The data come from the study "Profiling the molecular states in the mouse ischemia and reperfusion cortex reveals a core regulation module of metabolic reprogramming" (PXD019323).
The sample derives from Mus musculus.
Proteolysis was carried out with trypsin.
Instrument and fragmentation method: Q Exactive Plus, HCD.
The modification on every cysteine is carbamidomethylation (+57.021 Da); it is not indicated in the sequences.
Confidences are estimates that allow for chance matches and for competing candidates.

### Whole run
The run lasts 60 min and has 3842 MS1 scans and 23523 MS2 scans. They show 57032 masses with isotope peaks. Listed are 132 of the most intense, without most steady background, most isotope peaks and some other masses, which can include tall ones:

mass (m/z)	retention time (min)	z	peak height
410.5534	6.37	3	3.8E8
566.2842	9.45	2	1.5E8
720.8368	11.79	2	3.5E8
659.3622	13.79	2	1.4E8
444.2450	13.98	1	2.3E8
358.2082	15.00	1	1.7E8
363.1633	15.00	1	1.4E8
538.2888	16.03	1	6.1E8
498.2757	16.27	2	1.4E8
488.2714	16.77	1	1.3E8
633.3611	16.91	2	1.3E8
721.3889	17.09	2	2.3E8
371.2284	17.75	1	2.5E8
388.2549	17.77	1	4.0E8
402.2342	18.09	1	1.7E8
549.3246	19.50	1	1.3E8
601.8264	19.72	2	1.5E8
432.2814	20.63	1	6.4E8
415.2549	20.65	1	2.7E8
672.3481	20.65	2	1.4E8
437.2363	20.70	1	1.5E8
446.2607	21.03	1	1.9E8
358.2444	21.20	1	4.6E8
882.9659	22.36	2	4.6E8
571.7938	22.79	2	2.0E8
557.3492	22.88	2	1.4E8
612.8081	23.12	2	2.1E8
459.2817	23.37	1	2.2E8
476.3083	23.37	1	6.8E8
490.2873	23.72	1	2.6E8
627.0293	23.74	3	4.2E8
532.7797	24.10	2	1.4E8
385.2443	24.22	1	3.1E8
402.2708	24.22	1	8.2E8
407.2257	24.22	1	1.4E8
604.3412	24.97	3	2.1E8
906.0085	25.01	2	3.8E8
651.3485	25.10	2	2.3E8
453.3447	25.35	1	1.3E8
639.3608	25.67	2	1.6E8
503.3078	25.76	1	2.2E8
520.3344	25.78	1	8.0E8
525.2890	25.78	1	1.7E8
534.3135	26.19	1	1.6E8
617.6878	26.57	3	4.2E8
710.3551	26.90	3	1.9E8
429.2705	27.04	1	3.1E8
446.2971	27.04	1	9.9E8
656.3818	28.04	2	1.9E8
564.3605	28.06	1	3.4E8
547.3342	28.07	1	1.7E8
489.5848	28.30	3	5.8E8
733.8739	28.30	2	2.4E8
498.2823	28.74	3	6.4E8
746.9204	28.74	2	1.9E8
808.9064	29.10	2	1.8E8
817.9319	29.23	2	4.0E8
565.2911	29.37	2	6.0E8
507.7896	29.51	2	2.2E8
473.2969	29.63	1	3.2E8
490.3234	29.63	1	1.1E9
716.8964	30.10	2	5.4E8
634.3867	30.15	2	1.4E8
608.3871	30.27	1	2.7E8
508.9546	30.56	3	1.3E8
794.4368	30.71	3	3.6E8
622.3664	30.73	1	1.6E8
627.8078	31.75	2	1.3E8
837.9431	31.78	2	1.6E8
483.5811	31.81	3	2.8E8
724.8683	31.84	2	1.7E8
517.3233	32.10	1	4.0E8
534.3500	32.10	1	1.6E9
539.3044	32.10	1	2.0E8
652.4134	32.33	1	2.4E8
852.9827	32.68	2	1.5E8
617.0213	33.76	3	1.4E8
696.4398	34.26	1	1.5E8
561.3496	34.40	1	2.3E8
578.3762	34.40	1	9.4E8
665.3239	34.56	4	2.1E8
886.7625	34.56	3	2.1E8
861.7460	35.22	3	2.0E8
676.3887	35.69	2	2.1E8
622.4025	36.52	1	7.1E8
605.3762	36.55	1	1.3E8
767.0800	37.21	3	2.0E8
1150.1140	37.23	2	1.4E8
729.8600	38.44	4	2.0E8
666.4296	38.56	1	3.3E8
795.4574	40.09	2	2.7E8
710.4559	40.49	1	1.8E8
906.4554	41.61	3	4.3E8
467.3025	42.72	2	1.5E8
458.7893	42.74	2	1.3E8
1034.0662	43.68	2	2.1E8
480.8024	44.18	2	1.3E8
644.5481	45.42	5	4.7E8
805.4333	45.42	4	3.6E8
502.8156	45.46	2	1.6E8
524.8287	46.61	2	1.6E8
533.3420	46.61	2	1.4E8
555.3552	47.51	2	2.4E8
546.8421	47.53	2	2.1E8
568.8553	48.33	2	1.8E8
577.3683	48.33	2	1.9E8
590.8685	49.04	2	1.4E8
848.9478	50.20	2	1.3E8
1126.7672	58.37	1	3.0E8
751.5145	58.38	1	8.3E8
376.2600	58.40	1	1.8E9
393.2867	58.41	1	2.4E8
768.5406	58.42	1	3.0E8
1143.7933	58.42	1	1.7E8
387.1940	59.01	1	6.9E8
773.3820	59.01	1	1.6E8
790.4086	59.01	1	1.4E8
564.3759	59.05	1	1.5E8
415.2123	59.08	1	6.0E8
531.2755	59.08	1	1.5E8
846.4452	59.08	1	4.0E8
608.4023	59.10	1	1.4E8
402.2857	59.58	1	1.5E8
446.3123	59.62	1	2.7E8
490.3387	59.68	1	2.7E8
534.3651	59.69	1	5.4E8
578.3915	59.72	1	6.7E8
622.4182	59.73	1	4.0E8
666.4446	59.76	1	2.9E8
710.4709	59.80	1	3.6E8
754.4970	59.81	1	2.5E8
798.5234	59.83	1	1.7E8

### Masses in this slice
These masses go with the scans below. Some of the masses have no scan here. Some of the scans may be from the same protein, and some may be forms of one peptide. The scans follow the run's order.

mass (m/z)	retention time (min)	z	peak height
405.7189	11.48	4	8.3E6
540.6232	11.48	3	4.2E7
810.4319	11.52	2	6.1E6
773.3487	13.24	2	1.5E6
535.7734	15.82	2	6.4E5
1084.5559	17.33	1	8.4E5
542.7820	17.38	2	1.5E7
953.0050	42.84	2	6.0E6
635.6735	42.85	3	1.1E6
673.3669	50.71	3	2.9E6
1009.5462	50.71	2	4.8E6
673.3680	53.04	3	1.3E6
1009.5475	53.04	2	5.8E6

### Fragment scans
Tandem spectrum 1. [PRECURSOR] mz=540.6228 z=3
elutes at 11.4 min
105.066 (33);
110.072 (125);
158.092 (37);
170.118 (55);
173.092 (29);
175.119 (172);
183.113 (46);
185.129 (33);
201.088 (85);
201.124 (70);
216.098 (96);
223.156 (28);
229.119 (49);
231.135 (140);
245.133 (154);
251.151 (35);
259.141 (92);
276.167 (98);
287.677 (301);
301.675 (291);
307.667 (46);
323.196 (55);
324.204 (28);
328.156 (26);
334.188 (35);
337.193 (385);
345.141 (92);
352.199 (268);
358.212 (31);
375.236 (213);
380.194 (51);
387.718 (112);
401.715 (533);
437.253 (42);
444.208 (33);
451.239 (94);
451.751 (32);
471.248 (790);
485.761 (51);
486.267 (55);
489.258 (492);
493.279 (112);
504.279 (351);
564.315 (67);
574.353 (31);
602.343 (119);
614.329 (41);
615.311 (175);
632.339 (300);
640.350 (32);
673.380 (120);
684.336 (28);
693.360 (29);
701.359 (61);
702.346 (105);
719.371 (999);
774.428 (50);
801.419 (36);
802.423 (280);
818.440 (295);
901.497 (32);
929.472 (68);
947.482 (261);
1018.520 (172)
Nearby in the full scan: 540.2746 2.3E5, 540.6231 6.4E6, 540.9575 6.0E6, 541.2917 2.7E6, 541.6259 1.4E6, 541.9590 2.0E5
Assignment: HK[hydroxyisobutyryl]HIAEVSQEVTR
Probability correct: 0.90
From: Syntaxin-binding protein 1 (Stxbp1, O08599)
Matched peaks:
105.066 (33) "n/a";
110.072 (125) "immonium H";
158.092 (37) "y1-NH3";
170.118 (55) "n/a";
173.092 (29) "internal-AE-CO";
175.119 (172) "y1";
183.113 (46) "internal-VT-H2O";
185.129 (33) "internal-IA";
201.088 (85) "internal-AE";
201.124 (70) "internal-VT";
216.098 (96) "internal-SQ";
223.156 (28) "internal-HI-CO";
229.119 (49) "internal-EV";
231.135 (140) "n/a";
245.133 (154) "b3^2";
251.151 (35) "internal-HI";
259.141 (92) "y2-NH3";
276.167 (98) "y2";
287.677 (301) "n/a";
301.675 (291) "b4^2";
307.667 (46) "y5-H2O^2";
323.196 (55) "n/a";
324.204 (28) "a2";
328.156 (26) "n/a";
334.188 (35) "b2-H2O";
337.193 (385) "b5^2";
345.141 (92) "internal-SQE";
352.199 (268) "b2";
358.212 (31) "y3-NH3";
375.236 (213) "y3";
380.194 (51) "n/a";
387.718 (112) "n/a";
401.715 (533) "b6^2";
437.253 (42) "n/a";
444.208 (33) "internal-EVSQ";
451.239 (94) "n/a";
451.751 (32) "n/a";
471.248 (790) "b3-H2O";
485.761 (51) "b8-H2O^2";
486.267 (55) "y4-H2O";
489.258 (492) "b3";
493.279 (112) "n/a";
504.279 (351) "y4";
564.315 (67) "n/a";
574.353 (31) "n/a";
602.343 (119) "b4";
614.329 (41) "y5-H2O";
615.311 (175) "y5-NH3";
632.339 (300) "y5";
640.350 (32) "n/a";
673.380 (120) "b5";
684.336 (28) "n/a";
693.360 (29) "n/a";
701.359 (61) "y6-H2O";
702.346 (105) "y6-NH3";
719.371 (999) "y6";
774.428 (50) "a6";
801.419 (36) "y7-NH3";
802.423 (280) "b6";
818.440 (295) "y7";
901.497 (32) "b7";
929.472 (68) "y8-H2O";
947.482 (261) "y8";
1018.520 (172) "y9"

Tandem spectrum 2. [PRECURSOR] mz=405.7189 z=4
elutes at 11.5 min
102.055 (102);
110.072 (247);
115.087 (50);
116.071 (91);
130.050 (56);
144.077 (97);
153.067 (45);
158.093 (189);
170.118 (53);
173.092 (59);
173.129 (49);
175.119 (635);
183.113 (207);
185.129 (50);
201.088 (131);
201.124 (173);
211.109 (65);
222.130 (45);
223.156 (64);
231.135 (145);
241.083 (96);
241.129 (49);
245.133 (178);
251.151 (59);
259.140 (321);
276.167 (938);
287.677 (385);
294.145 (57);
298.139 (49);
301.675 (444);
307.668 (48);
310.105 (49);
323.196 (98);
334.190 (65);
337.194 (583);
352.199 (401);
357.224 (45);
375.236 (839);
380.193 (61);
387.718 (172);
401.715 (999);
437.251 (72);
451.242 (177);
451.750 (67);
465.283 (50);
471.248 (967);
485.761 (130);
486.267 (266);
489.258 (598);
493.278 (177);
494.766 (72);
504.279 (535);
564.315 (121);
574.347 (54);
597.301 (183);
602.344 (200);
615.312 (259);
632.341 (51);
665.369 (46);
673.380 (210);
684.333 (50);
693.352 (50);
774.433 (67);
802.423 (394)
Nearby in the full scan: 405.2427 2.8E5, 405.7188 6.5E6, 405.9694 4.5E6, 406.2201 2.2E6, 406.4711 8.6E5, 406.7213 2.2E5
Same neutral mass as scan 1, at another charge and at about the same time. Shared peaks include scan 1's b5^2, b6, b6^2, y1, y2, y3, y4 and y5.
Assignment: HK[hydroxyisobutyryl]HIAEVSQEVTR
Probability correct: 0.90
From: Syntaxin-binding protein 1 (Stxbp1, O08599)
Matched peaks:
102.055 (102) "immonium E";
110.072 (247) "immonium H";
115.087 (50) "n/a";
116.071 (91) "n/a";
130.050 (56) "n/a";
144.077 (97) "n/a";
153.067 (45) "n/a";
158.093 (189) "y1-NH3";
170.118 (53) "n/a";
173.092 (59) "internal-AE-CO";
173.129 (49) "internal-VT-CO";
175.119 (635) "y1";
183.113 (207) "internal-VT-H2O";
185.129 (50) "internal-IA";
201.088 (131) "internal-AE";
201.124 (173) "internal-VT";
211.109 (65) "n/a";
222.130 (45) "n/a";
223.156 (64) "internal-HI-CO";
231.135 (145) "n/a";
241.083 (96) "n/a";
241.129 (49) "n/a";
245.133 (178) "b3^2";
251.151 (59) "internal-HI";
259.140 (321) "y2-NH3";
276.167 (938) "y2";
287.677 (385) "n/a";
294.145 (57) "n/a";
298.139 (49) "n/a";
301.675 (444) "b4^2";
307.668 (48) "y5-H2O^2";
310.105 (49) "n/a";
323.196 (98) "n/a";
334.190 (65) "b2-H2O";
337.194 (583) "b5^2";
352.199 (401) "b2";
357.224 (45) "y3-H2O";
375.236 (839) "y3";
380.193 (61) "n/a";
387.718 (172) "n/a";
401.715 (999) "b6^2";
437.251 (72) "n/a";
451.242 (177) "n/a";
451.750 (67) "n/a";
465.283 (50) "internal-K[hydroxyisobutyryl]HI";
471.248 (967) "b3-H2O";
485.761 (130) "b8-H2O^2";
486.267 (266) "y4-H2O";
489.258 (598) "b3";
493.278 (177) "n/a";
494.766 (72) "b8^2";
504.279 (535) "y4";
564.315 (121) "n/a";
574.347 (54) "a4";
597.301 (183) "n/a";
602.344 (200) "b4";
615.312 (259) "y5-NH3";
632.341 (51) "y5";
665.369 (46) "n/a";
673.380 (210) "b5";
684.333 (50) "n/a";
693.352 (50) "n/a";
774.433 (67) "a6";
802.423 (394) "b6"

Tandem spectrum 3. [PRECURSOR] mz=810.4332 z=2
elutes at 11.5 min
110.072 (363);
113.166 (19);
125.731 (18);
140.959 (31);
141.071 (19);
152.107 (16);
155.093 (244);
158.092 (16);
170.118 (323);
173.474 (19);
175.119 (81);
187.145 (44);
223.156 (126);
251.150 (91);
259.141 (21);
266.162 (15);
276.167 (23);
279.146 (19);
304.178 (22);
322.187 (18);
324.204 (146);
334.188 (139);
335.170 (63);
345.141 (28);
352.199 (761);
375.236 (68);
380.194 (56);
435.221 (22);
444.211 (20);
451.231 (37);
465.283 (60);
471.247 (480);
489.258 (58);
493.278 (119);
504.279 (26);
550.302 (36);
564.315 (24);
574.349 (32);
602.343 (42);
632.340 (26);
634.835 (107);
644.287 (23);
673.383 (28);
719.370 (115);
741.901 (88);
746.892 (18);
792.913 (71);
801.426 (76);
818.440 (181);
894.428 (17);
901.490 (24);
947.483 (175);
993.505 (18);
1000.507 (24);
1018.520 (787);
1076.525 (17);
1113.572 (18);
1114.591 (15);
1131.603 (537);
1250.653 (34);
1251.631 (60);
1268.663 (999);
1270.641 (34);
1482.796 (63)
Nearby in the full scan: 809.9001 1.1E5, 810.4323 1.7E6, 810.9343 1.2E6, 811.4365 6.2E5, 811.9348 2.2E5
Same neutral mass as scan 1, in a different charge state and at about the same time. Shared peaks include that scan's y2, y3, y4, y5, y6, y7, y8 and y9.
Assignment: HK[hydroxyisobutyryl]HIAEVSQEVTR
Probability correct: 0.90
From: Syntaxin-binding protein 1 (Stxbp1, O08599)
Matched peaks:
110.072 (363) "immonium H";
113.166 (19) "n/a";
125.731 (18) "n/a";
140.959 (31) "n/a";
141.071 (19) "n/a";
152.107 (16) "n/a";
155.093 (244) "n/a";
158.092 (16) "y1-NH3";
170.118 (323) "n/a";
173.474 (19) "n/a";
175.119 (81) "y1";
187.145 (44) "n/a";
223.156 (126) "internal-HI-CO";
251.150 (91) "internal-HI";
259.141 (21) "y2-NH3";
266.162 (15) "n/a";
276.167 (23) "y2";
279.146 (19) "n/a";
304.178 (22) "n/a";
322.187 (18) "internal-HIA";
324.204 (146) "a2";
334.188 (139) "b2-H2O";
335.170 (63) "b2-NH3";
345.141 (28) "internal-SQE";
352.199 (761) "b2";
375.236 (68) "y3";
380.194 (56) "n/a";
435.221 (22) "n/a";
444.211 (20) "internal-EVSQ";
451.231 (37) "internal-HIAE";
465.283 (60) "internal-K[hydroxyisobutyryl]HI";
471.247 (480) "b3-H2O";
489.258 (58) "b3";
493.278 (119) "n/a";
504.279 (26) "y4";
550.302 (36) "n/a";
564.315 (24) "n/a";
574.349 (32) "a4";
602.343 (42) "b4";
632.340 (26) "y5";
634.835 (107) "y11^2";
644.287 (23) "n/a";
673.383 (28) "b5";
719.370 (115) "y6";
741.901 (88) "y12^2";
746.892 (18) "n/a";
792.913 (71) "n/a";
801.426 (76) "prec-H2O^2";
818.440 (181) "y7";
894.428 (17) "n/a";
901.490 (24) "b7";
947.483 (175) "y8";
993.505 (18) "n/a";
1000.507 (24) "y9-H2O";
1018.520 (787) "y9";
1076.525 (17) "n/a";
1113.572 (18) "n/a";
1114.591 (15) "n/a";
1131.603 (537) "y10";
1250.653 (34) "y11-H2O";
1251.631 (60) "y11-NH3";
1268.663 (999) "y11";
1270.641 (34) "n/a";
1482.796 (63) "y12"

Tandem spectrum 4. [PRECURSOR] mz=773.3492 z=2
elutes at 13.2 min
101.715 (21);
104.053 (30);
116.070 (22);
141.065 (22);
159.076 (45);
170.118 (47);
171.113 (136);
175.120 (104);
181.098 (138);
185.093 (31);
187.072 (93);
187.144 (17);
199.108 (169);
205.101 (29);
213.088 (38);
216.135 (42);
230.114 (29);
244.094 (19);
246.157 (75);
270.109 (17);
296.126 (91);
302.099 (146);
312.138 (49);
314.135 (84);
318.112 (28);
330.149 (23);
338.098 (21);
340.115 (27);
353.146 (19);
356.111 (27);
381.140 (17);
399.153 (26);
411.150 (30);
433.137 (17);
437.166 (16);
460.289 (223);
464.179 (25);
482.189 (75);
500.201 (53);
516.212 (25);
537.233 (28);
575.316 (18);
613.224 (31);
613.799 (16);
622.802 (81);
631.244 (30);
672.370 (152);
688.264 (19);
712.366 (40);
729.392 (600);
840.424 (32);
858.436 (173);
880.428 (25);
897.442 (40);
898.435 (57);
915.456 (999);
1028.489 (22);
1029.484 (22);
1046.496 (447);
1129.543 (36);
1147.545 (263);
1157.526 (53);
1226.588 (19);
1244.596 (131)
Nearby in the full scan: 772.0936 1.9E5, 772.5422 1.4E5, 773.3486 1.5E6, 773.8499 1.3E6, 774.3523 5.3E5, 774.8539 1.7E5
Assignment: ADDPTMGEGPDK[hydroxyisobutyryl]AR
Probability correct: 0.90
From: Syntaxin-binding protein 1 (Stxbp1, O08599)
Matched peaks:
101.715 (21) "n/a";
104.053 (30) "immonium M";
116.070 (22) "n/a";
141.065 (22) "n/a";
159.076 (45) "a2";
170.118 (47) "n/a";
171.113 (136) "internal-PT-CO";
175.120 (104) "y1";
181.098 (138) "internal-PT-H2O";
185.093 (31) "internal-DP-CO";
187.072 (93) "b2";
187.144 (17) "n/a";
199.108 (169) "internal-PT";
205.101 (29) "n/a";
213.088 (38) "internal-DP";
216.135 (42) "n/a";
230.114 (29) "n/a";
244.094 (19) "internal-GEG";
246.157 (75) "y2";
270.109 (17) "internal-GPD";
296.126 (91) "internal-DPT-H2O";
302.099 (146) "b3";
312.138 (49) "internal-PTM-H2O";
314.135 (84) "internal-DPT";
318.112 (28) "internal-MGE";
330.149 (23) "internal-PTM";
338.098 (21) "n/a";
340.115 (27) "n/a";
353.146 (19) "n/a";
356.111 (27) "n/a";
381.140 (17) "b4-H2O";
399.153 (26) "b4";
411.150 (30) "n/a";
433.137 (17) "n/a";
437.166 (16) "n/a";
460.289 (223) "y3";
464.179 (25) "n/a";
482.189 (75) "b5-H2O";
500.201 (53) "b5";
516.212 (25) "internal-PTMGE";
537.233 (28) "n/a";
575.316 (18) "y4";
613.224 (31) "n/a";
613.799 (16) "y11-H2O^2";
622.802 (81) "y11^2";
631.244 (30) "b6";
672.370 (152) "y5";
688.264 (19) "b7";
712.366 (40) "y6-NH3";
729.392 (600) "y6";
840.424 (32) "y7-H2O";
858.436 (173) "y7";
880.428 (25) "n/a";
897.442 (40) "y8-H2O";
898.435 (57) "y8-NH3";
915.456 (999) "y8";
1028.489 (22) "y9-H2O";
1029.484 (22) "y9-H2O 13C";
1046.496 (447) "y9";
1129.543 (36) "y10-H2O";
1147.545 (263) "y10";
1157.526 (53) "n/a";
1226.588 (19) "y11-H2O";
1244.596 (131) "y11"

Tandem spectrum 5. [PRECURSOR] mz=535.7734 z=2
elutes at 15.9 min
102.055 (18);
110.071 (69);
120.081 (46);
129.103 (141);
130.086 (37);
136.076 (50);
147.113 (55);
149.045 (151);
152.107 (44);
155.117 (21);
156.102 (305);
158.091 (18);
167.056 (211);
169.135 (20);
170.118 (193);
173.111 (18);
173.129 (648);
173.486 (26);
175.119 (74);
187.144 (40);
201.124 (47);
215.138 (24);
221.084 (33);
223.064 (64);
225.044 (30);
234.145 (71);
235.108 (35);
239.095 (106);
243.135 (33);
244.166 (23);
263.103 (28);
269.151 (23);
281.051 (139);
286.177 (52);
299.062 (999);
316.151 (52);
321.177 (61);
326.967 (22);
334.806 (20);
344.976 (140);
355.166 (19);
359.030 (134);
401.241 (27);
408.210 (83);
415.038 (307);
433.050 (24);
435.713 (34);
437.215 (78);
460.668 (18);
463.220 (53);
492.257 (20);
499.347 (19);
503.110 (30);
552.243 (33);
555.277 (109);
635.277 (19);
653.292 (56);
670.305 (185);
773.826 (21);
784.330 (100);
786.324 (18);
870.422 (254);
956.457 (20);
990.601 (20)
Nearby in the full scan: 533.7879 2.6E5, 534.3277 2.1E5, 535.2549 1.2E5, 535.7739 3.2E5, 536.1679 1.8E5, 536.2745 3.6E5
Assignment: SLK[Lactyl]DFSSSK
Probability correct: 0.75
From: Syntaxin-binding protein 1 (Stxbp1, O08599), if the peptide is right
Matched peaks:
102.055 (18) "n/a";
110.071 (69) "n/a";
120.081 (46) "immonium F";
129.103 (141) "y1-H2O";
130.086 (37) "y1-NH3";
136.076 (50) "n/a";
147.113 (55) "y1";
149.045 (151) "n/a";
152.107 (44) "n/a";
155.117 (21) "n/a";
156.102 (305) "n/a";
158.091 (18) "n/a";
167.056 (211) "n/a";
169.135 (20) "n/a";
170.118 (193) "n/a";
173.111 (18) "n/a";
173.129 (648) "a2";
173.486 (26) "n/a";
175.119 (74) "n/a";
187.144 (40) "n/a";
201.124 (47) "b2";
215.138 (24) "n/a";
221.084 (33) "n/a";
223.064 (64) "n/a";
225.044 (30) "n/a";
234.145 (71) "y2";
235.108 (35) "n/a";
239.095 (106) "n/a";
243.135 (33) "n/a";
244.166 (23) "n/a";
263.103 (28) "n/a";
269.151 (23) "n/a";
281.051 (139) "n/a";
286.177 (52) "n/a";
299.062 (999) "n/a";
316.151 (52) "n/a";
321.177 (61) "y3";
326.967 (22) "n/a";
334.806 (20) "n/a";
344.976 (140) "n/a";
355.166 (19) "n/a";
359.030 (134) "n/a";
401.241 (27) "b3";
408.210 (83) "y4";
415.038 (307) "n/a";
433.050 (24) "n/a";
435.713 (34) "y7^2";
437.215 (78) "n/a";
460.668 (18) "n/a";
463.220 (53) "internal-K[Lactyl]DF";
492.257 (20) "y8^2";
499.347 (19) "n/a";
503.110 (30) "n/a";
552.243 (33) "n/a";
555.277 (109) "y5";
635.277 (19) "n/a";
653.292 (56) "n/a";
670.305 (185) "y6";
773.826 (21) "n/a";
784.330 (100) "n/a";
786.324 (18) "n/a";
870.422 (254) "y7";
956.457 (20) "n/a";
990.601 (20) "n/a"

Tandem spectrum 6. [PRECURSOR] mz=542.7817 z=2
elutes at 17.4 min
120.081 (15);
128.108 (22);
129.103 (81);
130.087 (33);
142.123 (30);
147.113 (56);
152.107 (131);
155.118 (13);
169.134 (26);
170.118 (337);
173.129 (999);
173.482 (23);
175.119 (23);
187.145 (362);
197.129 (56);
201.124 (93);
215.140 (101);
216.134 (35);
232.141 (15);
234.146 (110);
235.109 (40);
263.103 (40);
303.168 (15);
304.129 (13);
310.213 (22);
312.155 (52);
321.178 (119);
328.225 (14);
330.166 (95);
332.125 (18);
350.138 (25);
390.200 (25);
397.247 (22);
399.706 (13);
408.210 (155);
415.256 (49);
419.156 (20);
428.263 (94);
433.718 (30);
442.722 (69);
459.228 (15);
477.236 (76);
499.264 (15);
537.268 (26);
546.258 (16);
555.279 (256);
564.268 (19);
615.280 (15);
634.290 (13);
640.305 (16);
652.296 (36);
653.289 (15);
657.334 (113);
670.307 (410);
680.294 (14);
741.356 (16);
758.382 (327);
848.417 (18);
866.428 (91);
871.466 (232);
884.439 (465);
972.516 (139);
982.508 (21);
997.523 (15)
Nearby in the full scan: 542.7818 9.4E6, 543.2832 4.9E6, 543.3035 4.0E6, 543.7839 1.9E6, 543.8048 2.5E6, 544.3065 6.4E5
Assignment: SLK[hydroxyisobutyryl]DFSSSK
Probability correct: 0.90
From: Syntaxin-binding protein 1 (Stxbp1, O08599)
Matched peaks:
120.081 (15) "immonium F";
128.108 (22) "n/a";
129.103 (81) "y1-H2O";
130.087 (33) "y1-NH3";
142.123 (30) "n/a";
147.113 (56) "y1";
152.107 (131) "n/a";
155.118 (13) "n/a";
169.134 (26) "n/a";
170.118 (337) "n/a";
173.129 (999) "a2";
173.482 (23) "n/a";
175.119 (23) "n/a";
187.145 (362) "n/a";
197.129 (56) "n/a";
201.124 (93) "b2";
215.140 (101) "n/a";
216.134 (35) "y2-H2O";
232.141 (15) "n/a";
234.146 (110) "y2";
235.109 (40) "internal-FS";
263.103 (40) "internal-DF";
303.168 (15) "y3-H2O";
304.129 (13) "n/a";
310.213 (22) "n/a";
312.155 (52) "n/a";
321.178 (119) "y3";
328.225 (14) "internal-LK[hydroxyisobutyryl]";
330.166 (95) "internal-K[hydroxyisobutyryl]D";
332.125 (18) "internal-DFS-H2O";
350.138 (25) "internal-DFS";
390.200 (25) "y4-H2O";
397.247 (22) "b3-H2O";
399.706 (13) "n/a";
408.210 (155) "y4";
415.256 (49) "b3";
419.156 (20) "n/a";
428.263 (94) "n/a";
433.718 (30) "y7-H2O^2";
442.722 (69) "y7^2";
459.228 (15) "n/a";
477.236 (76) "internal-K[hydroxyisobutyryl]DF";
499.264 (15) "y8^2";
537.268 (26) "y5-H2O";
546.258 (16) "n/a";
555.279 (256) "y5";
564.268 (19) "internal-K[hydroxyisobutyryl]DFS";
615.280 (15) "n/a";
634.290 (13) "n/a";
640.305 (16) "n/a";
652.296 (36) "y6-H2O";
653.289 (15) "n/a";
657.334 (113) "n/a";
670.307 (410) "y6";
680.294 (14) "n/a";
741.356 (16) "n/a";
758.382 (327) "n/a";
848.417 (18) "n/a";
866.428 (91) "y7-H2O";
871.466 (232) "n/a";
884.439 (465) "y7";
972.516 (139) "n/a";
982.508 (21) "n/a";
997.523 (15) "y8"

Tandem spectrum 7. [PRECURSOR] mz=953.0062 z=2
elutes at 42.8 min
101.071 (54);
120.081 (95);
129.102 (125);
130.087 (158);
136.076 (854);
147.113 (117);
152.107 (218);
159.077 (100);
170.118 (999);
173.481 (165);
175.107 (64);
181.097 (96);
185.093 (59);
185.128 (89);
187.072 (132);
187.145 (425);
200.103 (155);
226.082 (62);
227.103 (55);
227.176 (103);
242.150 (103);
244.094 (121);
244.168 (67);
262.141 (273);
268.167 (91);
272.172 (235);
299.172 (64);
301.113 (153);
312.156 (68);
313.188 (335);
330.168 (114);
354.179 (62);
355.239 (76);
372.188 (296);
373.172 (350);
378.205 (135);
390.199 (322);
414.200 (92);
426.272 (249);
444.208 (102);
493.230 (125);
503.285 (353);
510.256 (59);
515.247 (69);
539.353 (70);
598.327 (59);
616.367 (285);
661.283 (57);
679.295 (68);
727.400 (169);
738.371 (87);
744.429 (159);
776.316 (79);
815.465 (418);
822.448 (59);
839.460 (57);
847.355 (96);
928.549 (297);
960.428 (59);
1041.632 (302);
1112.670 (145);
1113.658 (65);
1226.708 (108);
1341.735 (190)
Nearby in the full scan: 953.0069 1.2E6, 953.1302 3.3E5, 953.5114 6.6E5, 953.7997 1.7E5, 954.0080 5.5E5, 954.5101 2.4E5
Assignment: GEYK[hydroxyisobutyryl]DNALLAQLIQDK
Probability correct: 0.90
From: Syntaxin-binding protein 1 (Stxbp1, O08599)
Matched peaks:
101.071 (54) "immonium Q";
120.081 (95) "n/a";
129.102 (125) "y1-H2O";
130.087 (158) "y1-NH3";
136.076 (854) "immonium Y";
147.113 (117) "y1";
152.107 (218) "n/a";
159.077 (100) "a2";
170.118 (999) "n/a";
173.481 (165) "n/a";
175.107 (64) "n/a";
181.097 (96) "n/a";
185.093 (59) "n/a";
185.128 (89) "internal-AL";
187.072 (132) "b2";
187.145 (425) "n/a";
200.103 (155) "internal-AQ";
226.082 (62) "n/a";
227.103 (55) "n/a";
227.176 (103) "internal-LL";
242.150 (103) "internal-QL";
244.094 (121) "internal-QD";
244.168 (67) "n/a";
262.141 (273) "y2";
268.167 (91) "n/a";
272.172 (235) "n/a";
299.172 (64) "internal-NAL";
301.113 (153) "internal-DNA";
312.156 (68) "n/a";
313.188 (335) "internal-LAQ";
330.168 (114) "internal-K[hydroxyisobutyryl]D";
354.179 (62) "n/a";
355.239 (76) "n/a";
372.188 (296) "y3-H2O";
373.172 (350) "y3-NH3";
378.205 (135) "internal-YK[hydroxyisobutyryl]";
390.199 (322) "y3";
414.200 (92) "internal-DNAL";
426.272 (249) "internal-LLAQ";
444.208 (102) "internal-K[hydroxyisobutyryl]DN";
493.230 (125) "internal-YK[hydroxyisobutyryl]D";
503.285 (353) "y4";
510.256 (59) "n/a";
515.247 (69) "internal-K[hydroxyisobutyryl]DNA";
539.353 (70) "n/a";
598.327 (59) "n/a";
616.367 (285) "y5";
661.283 (57) "b5-H2O";
679.295 (68) "b5";
727.400 (169) "y6-NH3";
738.371 (87) "n/a";
744.429 (159) "y6";
776.316 (79) "b6-NH3";
815.465 (418) "y7";
822.448 (59) "n/a";
839.460 (57) "n/a";
847.355 (96) "b7-NH3";
928.549 (297) "y8";
960.428 (59) "b8-NH3";
1041.632 (302) "y9";
1112.670 (145) "y10";
1113.658 (65) "n/a";
1226.708 (108) "y11";
1341.735 (190) "y12"

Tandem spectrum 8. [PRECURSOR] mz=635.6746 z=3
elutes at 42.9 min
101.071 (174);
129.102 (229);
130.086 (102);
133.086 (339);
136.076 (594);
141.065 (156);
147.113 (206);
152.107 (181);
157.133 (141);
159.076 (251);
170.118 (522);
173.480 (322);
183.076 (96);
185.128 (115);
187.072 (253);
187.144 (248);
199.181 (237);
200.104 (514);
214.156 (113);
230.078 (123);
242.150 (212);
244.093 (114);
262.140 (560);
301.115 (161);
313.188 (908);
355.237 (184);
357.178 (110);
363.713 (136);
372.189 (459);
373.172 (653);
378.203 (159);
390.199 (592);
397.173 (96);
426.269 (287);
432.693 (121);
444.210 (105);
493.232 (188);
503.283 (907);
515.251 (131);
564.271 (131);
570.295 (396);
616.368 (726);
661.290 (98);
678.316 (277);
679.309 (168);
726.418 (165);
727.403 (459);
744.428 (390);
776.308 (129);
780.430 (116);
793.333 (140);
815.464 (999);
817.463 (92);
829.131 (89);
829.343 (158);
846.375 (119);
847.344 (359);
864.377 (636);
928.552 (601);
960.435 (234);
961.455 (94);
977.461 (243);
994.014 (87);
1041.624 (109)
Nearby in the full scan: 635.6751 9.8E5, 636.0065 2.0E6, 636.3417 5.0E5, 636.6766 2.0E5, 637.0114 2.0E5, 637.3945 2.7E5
The same neutral mass as scan 7, at another charge and at about the same time. Shared peaks include scan 7's y2, y3, y4, y5, y6, y7, y8 and y9.
Assignment: GEYK[hydroxyisobutyryl]DNALLAQLIQDK
Probability correct: 0.85
From: Syntaxin-binding protein 1 (Stxbp1, O08599)
Matched peaks:
101.071 (174) "immonium Q";
129.102 (229) "y1-H2O";
130.086 (102) "y1-NH3";
133.086 (339) "n/a";
136.076 (594) "immonium Y";
141.065 (156) "n/a";
147.113 (206) "y1";
152.107 (181) "n/a";
157.133 (141) "internal-AL-CO";
159.076 (251) "a2";
170.118 (522) "n/a";
173.480 (322) "n/a";
183.076 (96) "n/a";
185.128 (115) "internal-AL";
187.072 (253) "b2";
187.144 (248) "n/a";
199.181 (237) "n/a";
200.104 (514) "internal-AQ";
214.156 (113) "internal-QL-CO";
230.078 (123) "internal-DN";
242.150 (212) "internal-QL";
244.093 (114) "internal-QD";
262.140 (560) "y2";
301.115 (161) "internal-DNA";
313.188 (908) "internal-LAQ";
355.237 (184) "internal-QLI";
357.178 (110) "internal-IQD";
363.713 (136) "y6-H2O^2";
372.189 (459) "y3-H2O";
373.172 (653) "y3-NH3";
378.203 (159) "internal-YK[hydroxyisobutyryl]";
390.199 (592) "y3";
397.173 (96) "b6^2";
426.269 (287) "internal-LLAQ";
432.693 (121) "b7^2";
444.210 (105) "internal-K[hydroxyisobutyryl]DN";
493.232 (188) "internal-YK[hydroxyisobutyryl]D";
503.283 (907) "y4";
515.251 (131) "internal-K[hydroxyisobutyryl]DNA";
564.271 (131) "b4";
570.295 (396) "n/a";
616.368 (726) "y5";
661.290 (98) "b5-H2O";
678.316 (277) "n/a";
679.309 (168) "n/a";
726.418 (165) "y6-H2O";
727.403 (459) "y6-NH3";
744.428 (390) "y6";
776.308 (129) "b6-NH3";
780.430 (116) "n/a";
793.333 (140) "b6";
815.464 (999) "y7";
817.463 (92) "n/a";
829.131 (89) "n/a";
829.343 (158) "n/a";
846.375 (119) "n/a";
847.344 (359) "b7-NH3";
864.377 (636) "b7";
928.552 (601) "y8";
960.435 (234) "b8-NH3";
961.455 (94) "n/a";
977.461 (243) "b8";
994.014 (87) "n/a";
1041.624 (109) "y9"

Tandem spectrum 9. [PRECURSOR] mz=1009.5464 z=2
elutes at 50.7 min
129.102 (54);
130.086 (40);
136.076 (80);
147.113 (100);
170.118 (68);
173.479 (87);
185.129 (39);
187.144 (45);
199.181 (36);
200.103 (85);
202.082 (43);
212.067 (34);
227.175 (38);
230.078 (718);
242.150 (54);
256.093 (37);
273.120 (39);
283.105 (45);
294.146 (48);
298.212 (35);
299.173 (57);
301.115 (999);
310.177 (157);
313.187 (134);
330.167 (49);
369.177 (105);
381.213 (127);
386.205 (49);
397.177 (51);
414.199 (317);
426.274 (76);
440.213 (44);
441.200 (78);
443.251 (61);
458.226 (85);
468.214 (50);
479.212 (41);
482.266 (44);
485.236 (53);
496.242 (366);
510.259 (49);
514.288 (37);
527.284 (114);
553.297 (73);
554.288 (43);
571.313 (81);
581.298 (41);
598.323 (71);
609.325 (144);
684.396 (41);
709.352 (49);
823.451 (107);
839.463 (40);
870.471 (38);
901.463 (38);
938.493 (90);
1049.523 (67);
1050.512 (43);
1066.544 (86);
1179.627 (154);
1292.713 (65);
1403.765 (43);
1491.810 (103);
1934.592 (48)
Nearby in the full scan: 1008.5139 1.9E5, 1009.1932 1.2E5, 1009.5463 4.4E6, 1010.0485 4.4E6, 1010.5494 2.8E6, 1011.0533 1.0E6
Assignment: DNALLAQLIQDK[hydroxyisobutyryl]LDAYK
Probability correct: 0.90
From: Syntaxin-binding protein 1 (Stxbp1, O08599)
Matched peaks:
129.102 (54) "y1-H2O";
130.086 (40) "y1-NH3";
136.076 (80) "immonium Y";
147.113 (100) "y1";
170.118 (68) "n/a";
173.479 (87) "n/a";
185.129 (39) "internal-AL";
187.144 (45) "n/a";
199.181 (36) "internal-LL-CO";
200.103 (85) "internal-AQ";
202.082 (43) "a2";
212.067 (34) "b2-H2O";
227.175 (38) "internal-LL";
230.078 (718) "b2";
242.150 (54) "internal-QL";
256.093 (37) "n/a";
273.120 (39) "a3";
283.105 (45) "b3-H2O";
294.146 (48) "n/a";
298.212 (35) "internal-ALL";
299.173 (57) "internal-NAL";
301.115 (999) "b3";
310.177 (157) "y2";
313.187 (134) "internal-LAQ";
330.167 (49) "internal-DK[hydroxyisobutyryl]";
369.177 (105) "n/a";
381.213 (127) "y3";
386.205 (49) "a4";
397.177 (51) "b4-NH3";
414.199 (317) "b4";
426.274 (76) "internal-LLAQ";
440.213 (44) "n/a";
441.200 (78) "n/a";
443.251 (61) "internal-DK[hydroxyisobutyryl]L";
458.226 (85) "internal-QDK[hydroxyisobutyryl]";
468.214 (50) "n/a";
479.212 (41) "y4-NH3";
482.266 (44) "n/a";
485.236 (53) "n/a";
496.242 (366) "y4";
510.259 (49) "b5-NH3";
514.288 (37) "internal-K[hydroxyisobutyryl]LDA";
527.284 (114) "b5";
553.297 (73) "n/a";
554.288 (43) "n/a";
571.313 (81) "internal-IQDK[hydroxyisobutyryl]";
581.298 (41) "b6-NH3";
598.323 (71) "b6";
609.325 (144) "y5";
684.396 (41) "n/a";
709.352 (49) "b7-NH3";
823.451 (107) "y6";
839.463 (40) "b8";
870.471 (38) "n/a";
901.463 (38) "n/a";
938.493 (90) "y7";
1049.523 (67) "y8-NH3";
1050.512 (43) "n/a";
1066.544 (86) "y8";
1179.627 (154) "y9";
1292.713 (65) "y10";
1403.765 (43) "n/a";
1491.810 (103) "y12";
1934.592 (48) "n/a"

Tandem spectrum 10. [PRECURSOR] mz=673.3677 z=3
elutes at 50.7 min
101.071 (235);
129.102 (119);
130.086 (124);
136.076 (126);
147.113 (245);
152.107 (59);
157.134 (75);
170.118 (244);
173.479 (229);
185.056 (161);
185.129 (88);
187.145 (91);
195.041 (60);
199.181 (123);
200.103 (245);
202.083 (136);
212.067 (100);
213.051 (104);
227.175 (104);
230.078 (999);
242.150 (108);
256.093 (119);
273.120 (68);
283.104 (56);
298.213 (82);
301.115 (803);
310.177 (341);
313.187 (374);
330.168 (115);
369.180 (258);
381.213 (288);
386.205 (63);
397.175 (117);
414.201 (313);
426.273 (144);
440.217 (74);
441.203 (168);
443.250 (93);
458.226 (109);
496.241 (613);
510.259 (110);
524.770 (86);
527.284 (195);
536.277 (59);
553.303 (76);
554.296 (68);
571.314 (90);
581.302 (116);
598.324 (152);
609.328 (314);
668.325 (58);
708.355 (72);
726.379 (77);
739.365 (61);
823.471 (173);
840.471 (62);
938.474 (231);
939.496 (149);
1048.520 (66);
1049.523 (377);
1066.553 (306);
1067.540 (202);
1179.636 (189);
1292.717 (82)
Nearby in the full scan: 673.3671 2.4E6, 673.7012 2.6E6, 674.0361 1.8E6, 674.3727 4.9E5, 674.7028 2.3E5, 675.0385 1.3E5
Same neutral mass as scan 9, in a different charge state and at about the same time. Shared peaks include that scan's y2, y3, y4, y5, y7, y8, y9 and y10.
Assignment: DNALLAQLIQDK[hydroxyisobutyryl]LDAYK
Probability correct: 0.90
From: Syntaxin-binding protein 1 (Stxbp1, O08599)
Matched peaks:
101.071 (235) "immonium Q";
129.102 (119) "y1-H2O";
130.086 (124) "y1-NH3";
136.076 (126) "immonium Y";
147.113 (245) "y1";
152.107 (59) "n/a";
157.134 (75) "internal-AL-CO";
170.118 (244) "n/a";
173.479 (229) "n/a";
185.056 (161) "n/a";
185.129 (88) "internal-AL";
187.145 (91) "n/a";
195.041 (60) "n/a";
199.181 (123) "internal-LL-CO";
200.103 (245) "internal-AQ";
202.083 (136) "a2";
212.067 (100) "b2-H2O";
213.051 (104) "b2-NH3";
227.175 (104) "internal-LL";
230.078 (999) "b2";
242.150 (108) "internal-QL";
256.093 (119) "n/a";
273.120 (68) "a3";
283.104 (56) "b3-H2O";
298.213 (82) "internal-ALL";
301.115 (803) "b3";
310.177 (341) "y2";
313.187 (374) "internal-LAQ";
330.168 (115) "internal-DK[hydroxyisobutyryl]";
369.180 (258) "n/a";
381.213 (288) "y3";
386.205 (63) "a4";
397.175 (117) "b4-NH3";
414.201 (313) "b4";
426.273 (144) "internal-LLAQ";
440.217 (74) "n/a";
441.203 (168) "n/a";
443.250 (93) "internal-DK[hydroxyisobutyryl]L";
458.226 (109) "internal-QDK[hydroxyisobutyryl]";
496.241 (613) "y4";
510.259 (110) "b5-NH3";
524.770 (86) "y8-H2O^2";
527.284 (195) "b5";
536.277 (59) "n/a";
553.303 (76) "n/a";
554.296 (68) "n/a";
571.314 (90) "internal-IQDK[hydroxyisobutyryl]";
581.302 (116) "b6-NH3";
598.324 (152) "b6";
609.328 (314) "y5";
668.325 (58) "n/a";
708.355 (72) "n/a";
726.379 (77) "b7";
739.365 (61) "n/a";
823.471 (173) "y6";
840.471 (62) "n/a";
938.474 (231) "y7";
939.496 (149) "n/a";
1048.520 (66) "y8-H2O";
1049.523 (377) "y8-NH3";
1066.553 (306) "y8";
1067.540 (202) "n/a";
1179.636 (189) "y9";
1292.717 (82) "y10"

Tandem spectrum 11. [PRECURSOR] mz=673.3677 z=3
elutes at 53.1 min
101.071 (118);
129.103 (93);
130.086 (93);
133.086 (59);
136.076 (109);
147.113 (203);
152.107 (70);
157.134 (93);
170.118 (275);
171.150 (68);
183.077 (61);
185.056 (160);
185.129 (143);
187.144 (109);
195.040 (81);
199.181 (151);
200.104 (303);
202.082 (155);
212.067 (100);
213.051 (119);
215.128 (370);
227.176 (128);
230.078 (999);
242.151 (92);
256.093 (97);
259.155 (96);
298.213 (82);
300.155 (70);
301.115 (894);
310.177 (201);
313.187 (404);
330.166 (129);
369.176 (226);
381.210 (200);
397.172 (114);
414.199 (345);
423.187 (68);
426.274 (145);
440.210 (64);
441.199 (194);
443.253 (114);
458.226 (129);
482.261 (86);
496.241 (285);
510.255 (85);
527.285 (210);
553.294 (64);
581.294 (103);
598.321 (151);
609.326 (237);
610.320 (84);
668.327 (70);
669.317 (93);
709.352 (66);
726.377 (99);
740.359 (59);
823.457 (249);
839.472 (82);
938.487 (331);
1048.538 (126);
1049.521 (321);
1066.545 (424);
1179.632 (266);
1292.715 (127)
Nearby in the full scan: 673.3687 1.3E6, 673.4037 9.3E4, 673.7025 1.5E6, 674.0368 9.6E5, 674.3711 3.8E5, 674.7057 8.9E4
The same precursor as scan 10, but 2 min later. Recurring here: that scan's y3, y4, y5, y6, y7, y8, y9 and y10.
Assignment: DNALLAQLIQDK[hydroxyisobutyryl]LDAYK
Probability correct: 0.90
From: Syntaxin-binding protein 1 (Stxbp1, O08599)
Matched peaks:
101.071 (118) "immonium Q";
129.103 (93) "y1-H2O";
130.086 (93) "y1-NH3";
133.086 (59) "n/a";
136.076 (109) "immonium Y";
147.113 (203) "y1";
152.107 (70) "n/a";
157.134 (93) "internal-AL-CO";
170.118 (275) "n/a";
171.150 (68) "n/a";
183.077 (61) "n/a";
185.056 (160) "n/a";
185.129 (143) "internal-AL";
187.144 (109) "n/a";
195.040 (81) "n/a";
199.181 (151) "internal-LL-CO";
200.104 (303) "internal-AQ";
202.082 (155) "a2";
212.067 (100) "b2-H2O";
213.051 (119) "b2-NH3";
215.128 (370) "n/a";
227.176 (128) "internal-LL";
230.078 (999) "b2";
242.151 (92) "internal-QL";
256.093 (97) "n/a";
259.155 (96) "n/a";
298.213 (82) "internal-ALL";
300.155 (70) "internal-LDA";
301.115 (894) "b3";
310.177 (201) "y2";
313.187 (404) "internal-LAQ";
330.166 (129) "internal-DK[hydroxyisobutyryl]";
369.176 (226) "n/a";
381.210 (200) "y3";
397.172 (114) "b4-NH3";
414.199 (345) "b4";
423.187 (68) "n/a";
426.274 (145) "internal-LLAQ";
440.210 (64) "n/a";
441.199 (194) "n/a";
443.253 (114) "internal-DK[hydroxyisobutyryl]L";
458.226 (129) "internal-QDK[hydroxyisobutyryl]";
482.261 (86) "n/a";
496.241 (285) "y4";
510.255 (85) "b5-NH3";
527.285 (210) "b5";
553.294 (64) "n/a";
581.294 (103) "b6-NH3";
598.321 (151) "b6";
609.326 (237) "y5";
610.320 (84) "n/a";
668.327 (70) "n/a";
669.317 (93) "n/a";
709.352 (66) "b7-NH3";
726.377 (99) "b7";
740.359 (59) "n/a";
823.457 (249) "y6";
839.472 (82) "b8";
938.487 (331) "y7";
1048.538 (126) "y8-H2O";
1049.521 (321) "y8-NH3";
1066.545 (424) "y8";
1179.632 (266) "y9";
1292.715 (127) "y10"

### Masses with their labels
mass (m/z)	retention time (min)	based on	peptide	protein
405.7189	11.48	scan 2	HK[hydroxyisobutyryl]HIAEVSQEVTR	Stxbp1
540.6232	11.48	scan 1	HK[hydroxyisobutyryl]HIAEVSQEVTR	Stxbp1
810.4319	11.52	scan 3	HK[hydroxyisobutyryl]HIAEVSQEVTR	Stxbp1
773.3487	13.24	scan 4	ADDPTMGEGPDK[hydroxyisobutyryl]AR	Stxbp1
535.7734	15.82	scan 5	SLK[Lactyl]DFSSSK (uncertain)	Stxbp1, if the peptide is right
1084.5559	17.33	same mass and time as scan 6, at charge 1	SLK[hydroxyisobutyryl]DFSSSK	Stxbp1
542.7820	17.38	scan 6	SLK[hydroxyisobutyryl]DFSSSK	Stxbp1
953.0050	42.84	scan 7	GEYK[hydroxyisobutyryl]DNALLAQLIQDK	Stxbp1
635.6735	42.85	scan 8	GEYK[hydroxyisobutyryl]DNALLAQLIQDK	Stxbp1
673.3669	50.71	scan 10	DNALLAQLIQDK[hydroxyisobutyryl]LDAYK	Stxbp1
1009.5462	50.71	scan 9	DNALLAQLIQDK[hydroxyisobutyryl]LDAYK	Stxbp1
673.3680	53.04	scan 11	DNALLAQLIQDK[hydroxyisobutyryl]LDAYK	Stxbp1
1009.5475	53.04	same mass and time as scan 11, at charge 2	DNALLAQLIQDK[hydroxyisobutyryl]LDAYK	Stxbp1

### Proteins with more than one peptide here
- Scans 1, 2, 3, 4, 6, 7, 8, 9, 10 and 11: 5 peptides of Syntaxin-binding protein 1 (Stxbp1, O08599). These scans cover residues 193-227 and 293-314 of its 594 residues. Scan 5 may belong here too.